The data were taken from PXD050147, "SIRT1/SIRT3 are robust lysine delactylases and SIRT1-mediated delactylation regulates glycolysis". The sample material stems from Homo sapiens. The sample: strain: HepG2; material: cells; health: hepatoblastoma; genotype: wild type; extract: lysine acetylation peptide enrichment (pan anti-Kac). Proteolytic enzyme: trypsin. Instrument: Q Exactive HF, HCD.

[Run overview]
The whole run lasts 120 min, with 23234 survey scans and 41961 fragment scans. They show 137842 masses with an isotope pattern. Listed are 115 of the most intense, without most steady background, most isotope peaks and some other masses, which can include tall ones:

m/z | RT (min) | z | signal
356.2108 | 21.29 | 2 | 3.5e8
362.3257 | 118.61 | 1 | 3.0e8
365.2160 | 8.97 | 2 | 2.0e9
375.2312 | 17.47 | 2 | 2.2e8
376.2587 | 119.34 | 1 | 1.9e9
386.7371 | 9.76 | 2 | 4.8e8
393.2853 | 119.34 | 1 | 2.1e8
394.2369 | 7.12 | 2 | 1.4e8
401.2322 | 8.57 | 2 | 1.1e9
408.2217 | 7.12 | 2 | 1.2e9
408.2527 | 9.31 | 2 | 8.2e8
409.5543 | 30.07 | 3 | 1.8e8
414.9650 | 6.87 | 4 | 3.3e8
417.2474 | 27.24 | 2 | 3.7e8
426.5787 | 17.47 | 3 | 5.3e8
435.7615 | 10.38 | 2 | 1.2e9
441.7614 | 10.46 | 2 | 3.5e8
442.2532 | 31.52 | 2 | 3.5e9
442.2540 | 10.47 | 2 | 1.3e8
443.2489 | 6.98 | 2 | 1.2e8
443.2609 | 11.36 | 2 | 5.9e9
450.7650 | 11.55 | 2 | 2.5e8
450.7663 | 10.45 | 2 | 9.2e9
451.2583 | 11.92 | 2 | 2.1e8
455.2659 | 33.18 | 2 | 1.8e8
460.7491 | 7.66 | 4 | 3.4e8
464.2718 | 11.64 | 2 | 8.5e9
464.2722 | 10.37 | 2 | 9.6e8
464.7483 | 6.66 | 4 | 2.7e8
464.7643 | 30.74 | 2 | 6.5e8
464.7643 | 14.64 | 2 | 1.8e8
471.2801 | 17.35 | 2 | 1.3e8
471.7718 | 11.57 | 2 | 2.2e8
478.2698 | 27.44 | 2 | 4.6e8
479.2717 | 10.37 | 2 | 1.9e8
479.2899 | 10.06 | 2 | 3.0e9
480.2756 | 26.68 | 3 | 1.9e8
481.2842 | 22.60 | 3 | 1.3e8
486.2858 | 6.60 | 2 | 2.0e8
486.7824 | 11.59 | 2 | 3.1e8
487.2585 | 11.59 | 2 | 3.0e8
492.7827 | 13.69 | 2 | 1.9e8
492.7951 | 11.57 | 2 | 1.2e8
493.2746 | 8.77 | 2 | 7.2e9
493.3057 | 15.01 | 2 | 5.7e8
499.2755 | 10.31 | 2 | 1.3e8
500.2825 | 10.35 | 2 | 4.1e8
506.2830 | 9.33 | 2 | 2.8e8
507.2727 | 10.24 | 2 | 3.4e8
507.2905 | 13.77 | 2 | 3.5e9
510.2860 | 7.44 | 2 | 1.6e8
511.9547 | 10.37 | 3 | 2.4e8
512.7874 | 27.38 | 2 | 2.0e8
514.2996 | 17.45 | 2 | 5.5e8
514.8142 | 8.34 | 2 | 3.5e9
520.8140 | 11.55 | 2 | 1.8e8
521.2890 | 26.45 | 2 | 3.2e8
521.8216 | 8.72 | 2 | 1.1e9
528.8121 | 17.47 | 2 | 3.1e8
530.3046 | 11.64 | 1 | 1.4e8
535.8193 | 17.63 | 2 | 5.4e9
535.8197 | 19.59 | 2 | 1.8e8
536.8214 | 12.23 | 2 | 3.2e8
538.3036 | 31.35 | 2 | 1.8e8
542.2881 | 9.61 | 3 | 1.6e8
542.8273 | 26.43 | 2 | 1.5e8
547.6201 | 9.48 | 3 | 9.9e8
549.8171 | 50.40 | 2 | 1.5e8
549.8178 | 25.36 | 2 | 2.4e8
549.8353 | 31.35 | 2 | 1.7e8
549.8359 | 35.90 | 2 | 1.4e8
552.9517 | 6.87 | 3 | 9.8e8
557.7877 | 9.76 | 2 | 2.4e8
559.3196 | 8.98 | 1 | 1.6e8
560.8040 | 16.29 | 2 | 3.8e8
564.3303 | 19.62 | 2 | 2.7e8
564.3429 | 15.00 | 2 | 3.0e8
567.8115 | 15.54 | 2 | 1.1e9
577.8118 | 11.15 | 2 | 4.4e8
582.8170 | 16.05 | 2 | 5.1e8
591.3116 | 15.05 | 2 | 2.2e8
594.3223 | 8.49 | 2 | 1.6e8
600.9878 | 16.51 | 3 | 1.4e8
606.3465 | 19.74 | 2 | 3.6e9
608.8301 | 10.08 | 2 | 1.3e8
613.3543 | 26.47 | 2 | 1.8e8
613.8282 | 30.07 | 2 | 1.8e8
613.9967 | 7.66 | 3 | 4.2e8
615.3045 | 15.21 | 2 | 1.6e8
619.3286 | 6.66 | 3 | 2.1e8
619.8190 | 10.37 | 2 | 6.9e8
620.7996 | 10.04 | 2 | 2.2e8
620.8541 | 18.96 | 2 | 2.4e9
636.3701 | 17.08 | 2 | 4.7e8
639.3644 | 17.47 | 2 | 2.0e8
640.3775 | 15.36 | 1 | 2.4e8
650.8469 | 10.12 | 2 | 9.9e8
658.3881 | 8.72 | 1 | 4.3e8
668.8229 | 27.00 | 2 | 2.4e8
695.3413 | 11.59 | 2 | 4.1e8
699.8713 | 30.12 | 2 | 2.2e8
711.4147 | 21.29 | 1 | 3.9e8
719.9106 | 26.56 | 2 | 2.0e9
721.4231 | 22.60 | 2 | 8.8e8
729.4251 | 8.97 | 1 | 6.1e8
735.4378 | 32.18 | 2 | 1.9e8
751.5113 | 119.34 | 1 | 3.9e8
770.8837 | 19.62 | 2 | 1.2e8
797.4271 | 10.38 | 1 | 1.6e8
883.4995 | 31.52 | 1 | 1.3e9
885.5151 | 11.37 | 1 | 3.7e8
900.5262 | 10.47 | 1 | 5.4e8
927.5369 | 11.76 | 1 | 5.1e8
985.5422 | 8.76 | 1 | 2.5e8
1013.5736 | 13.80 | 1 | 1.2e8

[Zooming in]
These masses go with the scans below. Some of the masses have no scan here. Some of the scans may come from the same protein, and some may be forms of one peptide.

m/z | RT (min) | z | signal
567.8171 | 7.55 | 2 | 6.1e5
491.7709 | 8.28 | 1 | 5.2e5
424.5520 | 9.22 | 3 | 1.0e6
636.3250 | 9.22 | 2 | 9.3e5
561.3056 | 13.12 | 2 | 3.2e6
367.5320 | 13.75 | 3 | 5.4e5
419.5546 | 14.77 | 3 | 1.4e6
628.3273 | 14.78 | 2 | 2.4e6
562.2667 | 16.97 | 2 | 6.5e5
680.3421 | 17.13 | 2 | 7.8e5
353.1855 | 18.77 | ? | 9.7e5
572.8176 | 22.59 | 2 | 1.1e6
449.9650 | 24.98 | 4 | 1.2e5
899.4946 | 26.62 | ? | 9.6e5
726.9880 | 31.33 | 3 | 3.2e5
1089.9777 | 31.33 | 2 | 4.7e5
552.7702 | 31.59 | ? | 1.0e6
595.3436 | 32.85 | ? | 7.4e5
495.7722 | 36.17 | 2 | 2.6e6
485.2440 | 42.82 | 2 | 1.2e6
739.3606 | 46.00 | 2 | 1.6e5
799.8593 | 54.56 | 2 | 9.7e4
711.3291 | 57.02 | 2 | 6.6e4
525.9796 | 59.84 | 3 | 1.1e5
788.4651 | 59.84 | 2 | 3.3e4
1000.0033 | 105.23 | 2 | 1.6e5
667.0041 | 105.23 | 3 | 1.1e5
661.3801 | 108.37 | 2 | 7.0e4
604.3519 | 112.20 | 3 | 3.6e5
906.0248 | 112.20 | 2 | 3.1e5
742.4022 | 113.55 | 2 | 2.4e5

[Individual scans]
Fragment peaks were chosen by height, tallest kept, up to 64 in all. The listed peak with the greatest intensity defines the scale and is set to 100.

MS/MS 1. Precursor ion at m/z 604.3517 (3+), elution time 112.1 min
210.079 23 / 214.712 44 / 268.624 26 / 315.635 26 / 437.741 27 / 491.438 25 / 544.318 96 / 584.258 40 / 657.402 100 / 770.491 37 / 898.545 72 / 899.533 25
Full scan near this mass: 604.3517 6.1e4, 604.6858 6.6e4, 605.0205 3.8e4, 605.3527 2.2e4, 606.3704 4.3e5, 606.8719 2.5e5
Labelled peaks: y4 (544.318), y5 (657.402), y6 (770.491), y8 (898.545)
Sequence: VGISSGK(ac)EIGALLQQLR, probability 0.90
From: CCA tRNA nucleotidyltransferase 1, mitochondrial (TRNT1, Q96Q11)

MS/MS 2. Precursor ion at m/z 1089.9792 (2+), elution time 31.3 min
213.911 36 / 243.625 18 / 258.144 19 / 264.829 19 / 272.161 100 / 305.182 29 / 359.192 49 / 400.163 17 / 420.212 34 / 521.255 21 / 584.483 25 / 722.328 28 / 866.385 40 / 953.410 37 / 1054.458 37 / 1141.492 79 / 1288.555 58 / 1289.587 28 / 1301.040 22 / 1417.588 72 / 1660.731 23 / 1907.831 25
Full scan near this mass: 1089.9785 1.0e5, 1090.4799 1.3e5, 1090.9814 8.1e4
Labelled peaks: y3 (305.182), y4 (420.212), y5 (521.255), y7 (722.328), y9 (866.385), y10 (953.410), y11 (1054.458), y12 (1141.492), y13 (1288.555), y14 (1417.588), y17 (1660.731), b2 (272.161), b3 (359.192), internal-K(ac)S (258.144)
Sequence: TK(ac)SC(cam)SGVEFSTSGSSNTDTGK, probability 0.99
From: Non-selective voltage-gated ion channel VDAC2 (VDAC2, P45880)

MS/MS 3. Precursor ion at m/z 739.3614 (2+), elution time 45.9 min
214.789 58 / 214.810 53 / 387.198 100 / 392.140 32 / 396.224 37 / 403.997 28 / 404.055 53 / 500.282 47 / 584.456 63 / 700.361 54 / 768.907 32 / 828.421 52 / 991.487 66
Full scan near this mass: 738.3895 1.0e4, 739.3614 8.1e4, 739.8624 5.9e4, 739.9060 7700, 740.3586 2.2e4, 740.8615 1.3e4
Labelled peaks: y3 (387.198), y4 (500.282), y6 (700.361), y7 (828.421), y8 (991.487)
Sequence: VGC(cam)K(ac)YQAEIPDR, probability 0.90
From: Metastasis-associated protein MTA2 (MTA2, O94776)

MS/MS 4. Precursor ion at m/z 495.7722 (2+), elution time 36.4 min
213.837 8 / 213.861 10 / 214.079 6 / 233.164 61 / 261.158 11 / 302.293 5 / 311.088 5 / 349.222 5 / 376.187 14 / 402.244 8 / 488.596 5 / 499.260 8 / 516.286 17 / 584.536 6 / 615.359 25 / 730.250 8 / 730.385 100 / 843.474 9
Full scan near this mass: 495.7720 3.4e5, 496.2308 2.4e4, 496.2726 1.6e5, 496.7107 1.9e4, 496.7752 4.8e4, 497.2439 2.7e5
Labelled peaks: y3 (376.187), y6 (730.385), y7 (843.474), b2 (261.158), b5 (615.359), a2 (233.164)
Sequence: FLGPK(lac)NSR, probability 0.35; else another sequence or form, probability 0.65
From: Mitofusin-2 (MFN2, O95140), if the peptide is right

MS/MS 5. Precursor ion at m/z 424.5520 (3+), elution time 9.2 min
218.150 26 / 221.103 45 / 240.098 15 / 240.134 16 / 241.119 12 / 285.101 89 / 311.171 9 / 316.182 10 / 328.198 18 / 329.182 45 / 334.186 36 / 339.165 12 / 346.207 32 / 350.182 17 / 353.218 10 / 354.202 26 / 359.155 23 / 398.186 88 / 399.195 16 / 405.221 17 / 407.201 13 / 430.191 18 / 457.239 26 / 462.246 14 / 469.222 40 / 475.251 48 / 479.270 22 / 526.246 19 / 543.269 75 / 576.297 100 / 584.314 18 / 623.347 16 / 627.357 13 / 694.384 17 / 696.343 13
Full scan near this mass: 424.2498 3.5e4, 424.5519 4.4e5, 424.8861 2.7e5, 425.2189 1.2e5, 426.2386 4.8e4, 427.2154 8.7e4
Labelled peaks: y2 (218.150), y3 (346.207), y4 (475.251), y5 (576.297), b2 (285.101), b3 (398.186), b4 (469.222), b5 (526.246), b6 (696.343), y3-H2O (328.198), y3-NH3 (329.182), y4-H2O (457.239), b2-CH4SO (221.103), b3-CH4SO (334.186), b4-CH4SO (405.221), b5-CH4SO (462.246), internal-TEQ (359.155), internal-TEQA (430.191)
Sequence: M(ox)HLAGK(ac)TEQAK, probability 0.99
From: 28 kDa heat- and acid-stable phosphoprotein (PDAP1, Q13442)

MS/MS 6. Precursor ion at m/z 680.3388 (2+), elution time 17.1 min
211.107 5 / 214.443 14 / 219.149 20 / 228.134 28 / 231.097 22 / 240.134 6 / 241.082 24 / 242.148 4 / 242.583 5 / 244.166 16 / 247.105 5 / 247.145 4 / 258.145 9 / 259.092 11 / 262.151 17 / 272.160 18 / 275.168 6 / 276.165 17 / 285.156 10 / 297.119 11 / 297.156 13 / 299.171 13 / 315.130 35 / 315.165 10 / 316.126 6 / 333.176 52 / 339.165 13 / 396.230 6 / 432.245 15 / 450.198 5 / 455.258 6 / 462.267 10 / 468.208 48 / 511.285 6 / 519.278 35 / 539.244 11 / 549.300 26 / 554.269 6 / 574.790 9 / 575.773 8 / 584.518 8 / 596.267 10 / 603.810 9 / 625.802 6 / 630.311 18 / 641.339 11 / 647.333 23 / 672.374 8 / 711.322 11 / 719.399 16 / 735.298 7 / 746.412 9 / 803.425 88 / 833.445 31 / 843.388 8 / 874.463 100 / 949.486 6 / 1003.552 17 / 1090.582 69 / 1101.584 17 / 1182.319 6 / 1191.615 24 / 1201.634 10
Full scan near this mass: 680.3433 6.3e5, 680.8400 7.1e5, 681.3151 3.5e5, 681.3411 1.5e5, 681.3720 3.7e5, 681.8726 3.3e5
Labelled peaks: y3 (333.176), y4 (432.245), y5 (519.278), y6 (647.333), y8 (803.425), y9 (874.463), y11 (1101.584), b2 (259.092), y2-H2O (258.145), y3-H2O (315.165), y6-NH3 (630.311), b2-H2O (241.082), b4-H2O (468.208), b5-H2O (539.244), b6-H2O (596.267), a2 (231.097), internal-GK(ac) (228.134), internal-K(ac)A (242.148), internal-GVQ (285.156), internal-GK(ac)A (299.171)
Sequence: EEGK(ac)AGVQSVGEK, probability 0.99
From: Zinc finger CCCH domain-containing protein 18 (ZC3H18, Q86VM9)

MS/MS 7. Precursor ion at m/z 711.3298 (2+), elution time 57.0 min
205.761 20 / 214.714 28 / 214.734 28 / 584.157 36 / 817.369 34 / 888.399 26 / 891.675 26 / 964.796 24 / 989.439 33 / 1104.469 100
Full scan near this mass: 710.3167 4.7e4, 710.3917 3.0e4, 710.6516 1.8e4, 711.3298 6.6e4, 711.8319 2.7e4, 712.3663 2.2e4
Labelled peaks: y6 (817.369), y7 (888.399), y8 (989.439), y9 (1104.469)
Sequence: FK(ac)DTAYC(cam)ATFR, probability 0.85; else another sequence or form, probability 0.15
From: U3 small nucleolar RNA-associated protein 15 homolog (UTP15, Q8TED0)

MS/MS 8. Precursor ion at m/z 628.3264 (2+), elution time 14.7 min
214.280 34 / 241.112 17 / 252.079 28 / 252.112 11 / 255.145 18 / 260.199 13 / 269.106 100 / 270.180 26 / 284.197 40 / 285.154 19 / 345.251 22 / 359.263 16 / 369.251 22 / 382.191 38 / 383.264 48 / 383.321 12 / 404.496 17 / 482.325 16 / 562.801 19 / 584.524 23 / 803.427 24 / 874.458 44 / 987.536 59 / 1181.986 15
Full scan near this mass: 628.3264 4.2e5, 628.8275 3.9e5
Labelled peaks: y7 (803.427), y8 (874.458), y9 (987.536), y10^2+ (562.801), b2 (269.106), b3 (382.191), a2 (241.112)
Sequence: MHLAGK(ac)TEQAK, probability 0.75; else MHLAGKTEQAK(ac), probability 0.15
From: 28 kDa heat- and acid-stable phosphoprotein (PDAP1, Q13442)

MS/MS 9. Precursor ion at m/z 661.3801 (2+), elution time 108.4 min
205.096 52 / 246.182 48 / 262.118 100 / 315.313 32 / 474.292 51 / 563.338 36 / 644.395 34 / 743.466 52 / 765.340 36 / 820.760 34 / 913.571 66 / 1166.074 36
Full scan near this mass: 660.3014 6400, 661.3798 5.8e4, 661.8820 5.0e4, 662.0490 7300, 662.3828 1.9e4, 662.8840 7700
Labelled peaks: y2 (246.182), y4 (474.292), y5 (644.395), y6 (743.466), y8 (913.571), b2 (205.096), b3 (262.118)
Sequence: GFGFGLVK(ac)LDVK, probability 0.99
From: Non-selective voltage-gated ion channel VDAC2 (VDAC2, P45880)

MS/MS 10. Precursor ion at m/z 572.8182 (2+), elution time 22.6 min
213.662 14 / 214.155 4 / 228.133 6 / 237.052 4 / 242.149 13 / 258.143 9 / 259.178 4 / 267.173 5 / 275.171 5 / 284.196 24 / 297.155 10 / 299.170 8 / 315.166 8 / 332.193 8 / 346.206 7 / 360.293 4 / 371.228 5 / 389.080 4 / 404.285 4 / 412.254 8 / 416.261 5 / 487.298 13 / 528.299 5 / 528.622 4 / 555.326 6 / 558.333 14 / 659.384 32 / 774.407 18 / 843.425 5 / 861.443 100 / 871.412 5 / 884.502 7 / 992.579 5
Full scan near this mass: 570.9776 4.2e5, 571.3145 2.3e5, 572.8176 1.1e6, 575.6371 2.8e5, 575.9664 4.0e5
Labelled peaks: y4 (416.261), y5 (487.298), y6 (558.333), y7 (659.384), y8 (774.407), y9 (861.443), b2 (284.196), b3 (371.228), y9-H2O (843.425), b2-NH3 (267.173), internal-AAV (242.149), internal-K(ac)S (258.143), internal-TAAA (315.166)
Sequence: LK(ac)SDTAAAAVR, probability 0.99
From: Ubiquitin-like modifier-activating enzyme 1 (UBA1, P22314)

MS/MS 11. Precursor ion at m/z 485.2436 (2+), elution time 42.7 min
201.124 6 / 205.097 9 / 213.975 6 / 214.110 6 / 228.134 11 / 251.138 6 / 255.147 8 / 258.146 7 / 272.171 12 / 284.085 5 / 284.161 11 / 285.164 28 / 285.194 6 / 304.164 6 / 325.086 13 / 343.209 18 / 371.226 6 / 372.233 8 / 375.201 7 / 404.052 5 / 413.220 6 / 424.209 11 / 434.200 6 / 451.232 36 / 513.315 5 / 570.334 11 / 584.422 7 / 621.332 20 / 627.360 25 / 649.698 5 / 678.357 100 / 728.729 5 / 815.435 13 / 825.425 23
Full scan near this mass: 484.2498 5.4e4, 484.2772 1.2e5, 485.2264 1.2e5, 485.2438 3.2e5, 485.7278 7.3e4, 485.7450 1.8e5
Labelled peaks: y2 (304.164), y3 (451.232), y4 (621.332), y5 (678.357), y6 (825.425), y6^2+ (413.220), y3-NH3 (434.200), internal-GF (205.097), internal-GK(ac) (228.134), internal-FGK(ac) (375.201)
Sequence: SGFGK(ac)FER, probability 0.99
From: ATP-dependent RNA helicase DDX3X (DDX3X, O00571)

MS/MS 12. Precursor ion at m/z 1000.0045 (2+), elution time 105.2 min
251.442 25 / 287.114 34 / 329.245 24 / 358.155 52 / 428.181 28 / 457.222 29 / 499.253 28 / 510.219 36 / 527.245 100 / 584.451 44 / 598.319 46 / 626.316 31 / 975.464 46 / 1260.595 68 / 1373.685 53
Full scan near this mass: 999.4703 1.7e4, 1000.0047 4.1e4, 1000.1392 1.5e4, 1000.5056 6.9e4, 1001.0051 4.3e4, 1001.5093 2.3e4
Labelled peaks: y2 (287.114), y3 (358.155), y4 (457.222), y9 (975.464), y12 (1260.595), y13 (1373.685), b5 (527.245), b6 (626.316), b5-NH3 (510.219), a5 (499.253), a6 (598.319)
Sequence: VPSENVLGEVGSGFK(ac)VAMH, probability 0.90
From: Very long-chain specific acyl-CoA dehydrogenase, mitochondrial (ACADVL, P49748)

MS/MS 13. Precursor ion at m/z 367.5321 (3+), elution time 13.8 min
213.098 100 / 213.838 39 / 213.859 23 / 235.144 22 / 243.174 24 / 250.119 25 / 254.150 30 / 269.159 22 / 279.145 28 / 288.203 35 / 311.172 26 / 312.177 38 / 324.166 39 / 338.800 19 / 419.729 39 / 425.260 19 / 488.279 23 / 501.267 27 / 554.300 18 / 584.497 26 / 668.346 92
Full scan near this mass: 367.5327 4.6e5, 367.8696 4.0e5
Labelled peaks: y2 (312.177), y3 (425.260), y4 (554.300), y5 (668.346), y6^2+ (419.729), a2 (235.144)
Sequence: VYK(ac)NELHR, probability 0.99
From: Mitofusin-2 (MFN2, O95140)

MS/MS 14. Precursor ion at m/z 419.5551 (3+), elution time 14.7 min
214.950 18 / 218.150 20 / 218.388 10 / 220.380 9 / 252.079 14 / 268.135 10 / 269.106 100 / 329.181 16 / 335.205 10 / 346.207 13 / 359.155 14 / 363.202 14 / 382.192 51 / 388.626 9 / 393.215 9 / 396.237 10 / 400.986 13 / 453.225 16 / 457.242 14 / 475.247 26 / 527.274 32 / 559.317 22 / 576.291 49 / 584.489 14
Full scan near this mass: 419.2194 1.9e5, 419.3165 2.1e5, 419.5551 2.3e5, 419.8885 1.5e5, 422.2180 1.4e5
Labelled peaks: y2 (218.150), y3 (346.207), y4 (475.247), y5 (576.291), b2 (269.106), b3 (382.192), b4 (453.225), y3-NH3 (329.181), y4-H2O (457.242), y7-H2O^2+ (393.215), internal-TEQ (359.155)
Sequence: MHLAGK(ac)TEQAK isolated at M+1, probability 0.99
From: 28 kDa heat- and acid-stable phosphoprotein (PDAP1, Q13442)

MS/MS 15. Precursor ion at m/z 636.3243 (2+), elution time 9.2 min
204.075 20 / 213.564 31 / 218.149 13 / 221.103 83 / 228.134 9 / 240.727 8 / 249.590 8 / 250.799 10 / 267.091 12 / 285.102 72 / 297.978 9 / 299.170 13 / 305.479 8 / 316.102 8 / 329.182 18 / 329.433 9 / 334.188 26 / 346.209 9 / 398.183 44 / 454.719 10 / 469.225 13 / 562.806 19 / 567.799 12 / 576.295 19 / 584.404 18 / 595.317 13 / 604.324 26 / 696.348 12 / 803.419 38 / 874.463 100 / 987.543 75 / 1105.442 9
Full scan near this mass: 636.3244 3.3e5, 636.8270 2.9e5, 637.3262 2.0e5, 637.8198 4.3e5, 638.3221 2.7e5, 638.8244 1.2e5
Same neutral mass as scan 5, in a different charge state and at about the same time. Shared peaks include that scan's b2, b3, b4, b6, y2, y3 and y5.
Labelled peaks: y2 (218.149), y3 (346.209), y5 (576.295), y7 (803.419), y8 (874.463), y9 (987.543), y10^2+ (562.806), b2 (285.102), b3 (398.183), b4 (469.225), b6 (696.348), y3-NH3 (329.182), b2-CH4SO (221.103), b2-H2O (267.091), b3-CH4SO (334.188), b8-H2O^2+ (454.719), parent-CH4SO^2+ (604.324), internal-GK(ac) (228.134), internal-AGK(ac) (299.170)
Sequence: M(ox)HLAGK(ac)TEQAK, probability 0.99
From: 28 kDa heat- and acid-stable phosphoprotein (PDAP1, Q13442)

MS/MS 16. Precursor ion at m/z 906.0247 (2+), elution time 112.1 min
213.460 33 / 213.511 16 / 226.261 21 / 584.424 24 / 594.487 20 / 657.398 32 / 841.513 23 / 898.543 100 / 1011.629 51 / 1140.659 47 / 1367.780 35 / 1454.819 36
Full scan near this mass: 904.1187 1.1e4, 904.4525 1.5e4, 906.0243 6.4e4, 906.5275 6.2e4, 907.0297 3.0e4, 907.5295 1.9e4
Labelled peaks: y5 (657.398), y7 (841.513), y8 (898.543), y9 (1011.629), y10 (1140.659), y12 (1367.780), y13 (1454.819)
Sequence: VGISSGK(ac)EIGALLQQLR, probability 0.90
From: CCA tRNA nucleotidyltransferase 1, mitochondrial (TRNT1, Q96Q11)

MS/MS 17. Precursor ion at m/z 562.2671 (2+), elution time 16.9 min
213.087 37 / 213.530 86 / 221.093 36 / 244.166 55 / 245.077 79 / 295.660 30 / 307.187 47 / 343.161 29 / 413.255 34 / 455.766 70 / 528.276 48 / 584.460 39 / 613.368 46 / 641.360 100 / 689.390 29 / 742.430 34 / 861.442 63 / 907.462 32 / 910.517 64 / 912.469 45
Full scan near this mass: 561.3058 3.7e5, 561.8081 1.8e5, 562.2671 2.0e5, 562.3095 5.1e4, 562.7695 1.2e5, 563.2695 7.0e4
Labelled peaks: b3 (413.255), b4 (528.276), b5 (641.360), b7 (861.442), y2-H2O (245.077), a5 (613.368), internal-NDI (343.161)
Sequence: K(ac)KNDIYGED, probability 0.80; else KK(ac)NDIYGED, probability 0.15
From: Rab GDP dissociation inhibitor beta (GDI2, P50395)

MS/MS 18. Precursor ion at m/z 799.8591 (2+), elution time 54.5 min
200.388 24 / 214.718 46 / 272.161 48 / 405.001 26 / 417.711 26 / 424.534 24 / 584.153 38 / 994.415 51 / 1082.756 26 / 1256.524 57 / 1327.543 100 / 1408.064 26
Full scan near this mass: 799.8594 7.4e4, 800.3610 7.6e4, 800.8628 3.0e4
Labelled peaks: y8 (994.415), y10 (1256.524), y11 (1327.543), b2 (272.161)
Sequence: TK(ac)ADFFEDENGQR, probability 0.90
From: Fatty acid CoA ligase Acsl3 (ACSL3, O95573)

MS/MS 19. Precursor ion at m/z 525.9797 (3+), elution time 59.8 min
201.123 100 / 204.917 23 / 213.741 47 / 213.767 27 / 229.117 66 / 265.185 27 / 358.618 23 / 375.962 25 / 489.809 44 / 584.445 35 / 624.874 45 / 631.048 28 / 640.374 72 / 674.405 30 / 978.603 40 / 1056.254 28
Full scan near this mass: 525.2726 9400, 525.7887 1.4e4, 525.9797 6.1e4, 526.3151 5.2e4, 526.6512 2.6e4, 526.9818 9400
Labelled peaks: y5 (640.374), y8 (978.603), y8^2+ (489.809), y11^2+ (624.874), y12^2+ (674.405), b2 (229.117), a2 (201.123)
Sequence: DLVAQAPLKPK(ac)TPR, probability 0.90
From: Metastasis-associated protein MTA2 (MTA2, O94776)

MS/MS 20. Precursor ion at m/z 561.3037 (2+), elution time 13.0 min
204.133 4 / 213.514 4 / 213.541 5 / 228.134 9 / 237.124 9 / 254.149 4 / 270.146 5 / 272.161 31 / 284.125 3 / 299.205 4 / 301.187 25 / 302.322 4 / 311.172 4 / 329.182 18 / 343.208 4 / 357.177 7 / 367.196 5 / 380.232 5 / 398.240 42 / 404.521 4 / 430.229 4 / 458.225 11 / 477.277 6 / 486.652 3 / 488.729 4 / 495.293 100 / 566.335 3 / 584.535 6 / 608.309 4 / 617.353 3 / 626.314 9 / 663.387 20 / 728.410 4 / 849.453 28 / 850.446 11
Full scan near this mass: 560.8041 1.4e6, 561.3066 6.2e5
Labelled peaks: y2 (204.133), y3 (301.187), y4 (398.240), y5 (495.293), y6 (566.335), y7 (663.387), y9 (849.453), b2 (272.161), b3 (329.182), b4 (458.225), b6 (626.314), y4-H2O (380.232), b2-H2O (254.149), b3-H2O (311.172), b6-H2O (608.309), a4 (430.229), internal-K(ac)G (228.134), internal-GEP (284.125), internal-K(ac)GE (357.177)
Sequence: TK(ac)GEPAPPPGK isolated at M+1, probability 0.99
From: Zinc finger CCCH domain-containing protein 18 (ZC3H18, Q86VM9)

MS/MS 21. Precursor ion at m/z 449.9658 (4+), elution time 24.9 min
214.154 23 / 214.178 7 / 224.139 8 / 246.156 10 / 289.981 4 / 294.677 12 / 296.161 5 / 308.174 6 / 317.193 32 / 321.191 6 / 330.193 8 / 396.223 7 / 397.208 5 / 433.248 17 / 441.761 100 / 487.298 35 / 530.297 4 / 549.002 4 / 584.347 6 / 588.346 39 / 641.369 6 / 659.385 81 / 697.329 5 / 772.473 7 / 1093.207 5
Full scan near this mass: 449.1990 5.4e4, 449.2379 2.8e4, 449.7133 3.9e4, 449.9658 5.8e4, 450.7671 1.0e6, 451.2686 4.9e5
Labelled peaks: none
Sequence: no peptide assigned

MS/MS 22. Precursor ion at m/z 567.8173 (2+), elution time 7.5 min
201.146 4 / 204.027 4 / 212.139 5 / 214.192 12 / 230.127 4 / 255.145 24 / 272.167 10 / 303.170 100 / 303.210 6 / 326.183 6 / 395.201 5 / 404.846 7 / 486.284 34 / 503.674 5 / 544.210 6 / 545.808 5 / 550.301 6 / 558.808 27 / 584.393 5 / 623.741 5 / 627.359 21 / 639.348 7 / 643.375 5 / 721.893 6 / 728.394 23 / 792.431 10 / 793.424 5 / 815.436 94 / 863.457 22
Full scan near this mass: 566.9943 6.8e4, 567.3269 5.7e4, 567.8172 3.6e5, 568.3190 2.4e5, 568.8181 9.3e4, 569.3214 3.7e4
Labelled peaks: none
Sequence: no reliable match

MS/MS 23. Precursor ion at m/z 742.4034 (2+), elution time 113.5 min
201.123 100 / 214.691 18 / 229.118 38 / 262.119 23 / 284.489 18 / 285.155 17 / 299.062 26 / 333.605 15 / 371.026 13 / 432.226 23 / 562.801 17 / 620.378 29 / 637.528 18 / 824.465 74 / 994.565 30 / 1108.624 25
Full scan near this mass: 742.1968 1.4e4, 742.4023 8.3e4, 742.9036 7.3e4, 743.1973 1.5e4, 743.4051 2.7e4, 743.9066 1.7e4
Labelled peaks: y6 (620.378), y8 (824.465), y9 (994.565), y10 (1108.624), b2 (229.118), a2 (201.123), internal-FN (262.119), internal-NK(ac) (285.155), internal-FNK(ac) (432.226)
Sequence: DIFNK(ac)GFGFGLVK, probability 0.90
From: Non-selective voltage-gated ion channel VDAC2 (VDAC2, P45880)

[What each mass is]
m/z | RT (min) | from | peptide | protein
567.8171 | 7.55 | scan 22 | unknown | -
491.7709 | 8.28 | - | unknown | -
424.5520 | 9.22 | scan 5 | M(ox)HLAGK(ac)TEQAK | PDAP1
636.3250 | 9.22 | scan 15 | M(ox)HLAGK(ac)TEQAK | PDAP1
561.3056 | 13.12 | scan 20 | TK(ac)GEPAPPPGK isolated at M+1 | ZC3H18
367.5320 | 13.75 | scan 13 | VYK(ac)NELHR | MFN2
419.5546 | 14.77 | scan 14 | MHLAGK(ac)TEQAK isolated at M+1 | PDAP1
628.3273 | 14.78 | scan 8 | MHLAGK(ac)TEQAK (site uncertain) | PDAP1
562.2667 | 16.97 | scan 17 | K(ac)KNDIYGED (site uncertain) | GDI2
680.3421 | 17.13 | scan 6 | EEGK(ac)AGVQSVGEK | ZC3H18
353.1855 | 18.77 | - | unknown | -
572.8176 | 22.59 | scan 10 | LK(ac)SDTAAAAVR | UBA1
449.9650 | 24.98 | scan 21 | unknown | -
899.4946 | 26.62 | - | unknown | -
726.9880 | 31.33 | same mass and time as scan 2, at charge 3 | TK(ac)SC(cam)SGVEFSTSGSSNTDTGK | VDAC2
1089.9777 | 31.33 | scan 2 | TK(ac)SC(cam)SGVEFSTSGSSNTDTGK | VDAC2
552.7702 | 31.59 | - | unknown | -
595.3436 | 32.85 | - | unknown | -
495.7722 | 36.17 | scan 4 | FLGPK(lac)NSR (only a guess) | MFN2, if the peptide is right
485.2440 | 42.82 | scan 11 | SGFGK(ac)FER | DDX3X
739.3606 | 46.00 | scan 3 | VGC(cam)K(ac)YQAEIPDR | MTA2
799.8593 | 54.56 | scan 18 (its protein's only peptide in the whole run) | TK(ac)ADFFEDENGQR | ACSL3 (rests on one peptide)
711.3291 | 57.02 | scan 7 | FK(ac)DTAYC(cam)ATFR | UTP15
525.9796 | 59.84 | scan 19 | DLVAQAPLKPK(ac)TPR | MTA2
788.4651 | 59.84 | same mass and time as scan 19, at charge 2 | DLVAQAPLKPK(ac)TPR | MTA2
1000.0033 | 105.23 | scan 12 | VPSENVLGEVGSGFK(ac)VAMH | ACADVL
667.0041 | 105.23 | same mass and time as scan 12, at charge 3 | VPSENVLGEVGSGFK(ac)VAMH | ACADVL
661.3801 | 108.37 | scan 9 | GFGFGLVK(ac)LDVK | VDAC2
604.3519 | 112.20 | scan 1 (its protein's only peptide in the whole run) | VGISSGK(ac)EIGALLQQLR | TRNT1 (rests on one peptide)
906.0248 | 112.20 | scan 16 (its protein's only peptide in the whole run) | VGISSGK(ac)EIGALLQQLR | TRNT1 (rests on one peptide)
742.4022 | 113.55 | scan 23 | DIFNK(ac)GFGFGLVK | VDAC2

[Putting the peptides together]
- Scans 2, 9 and 23: 3 peptides of Non-selective voltage-gated ion channel VDAC2 (VDAC2, P45880). These scans cover residues 27-64 of its 294 residues.
- Scans 3 and 19: 2 peptides of Metastasis-associated protein MTA2 (MTA2, O94776). These scans cover residues 149-160 and 523-536 of its 668 residues.
- Scans 6 and 20: 2 peptides of Zinc finger CCCH domain-containing protein 18 (ZC3H18, Q86VM9). These scans cover residues 165-177 and 621-631 of its 953 residues.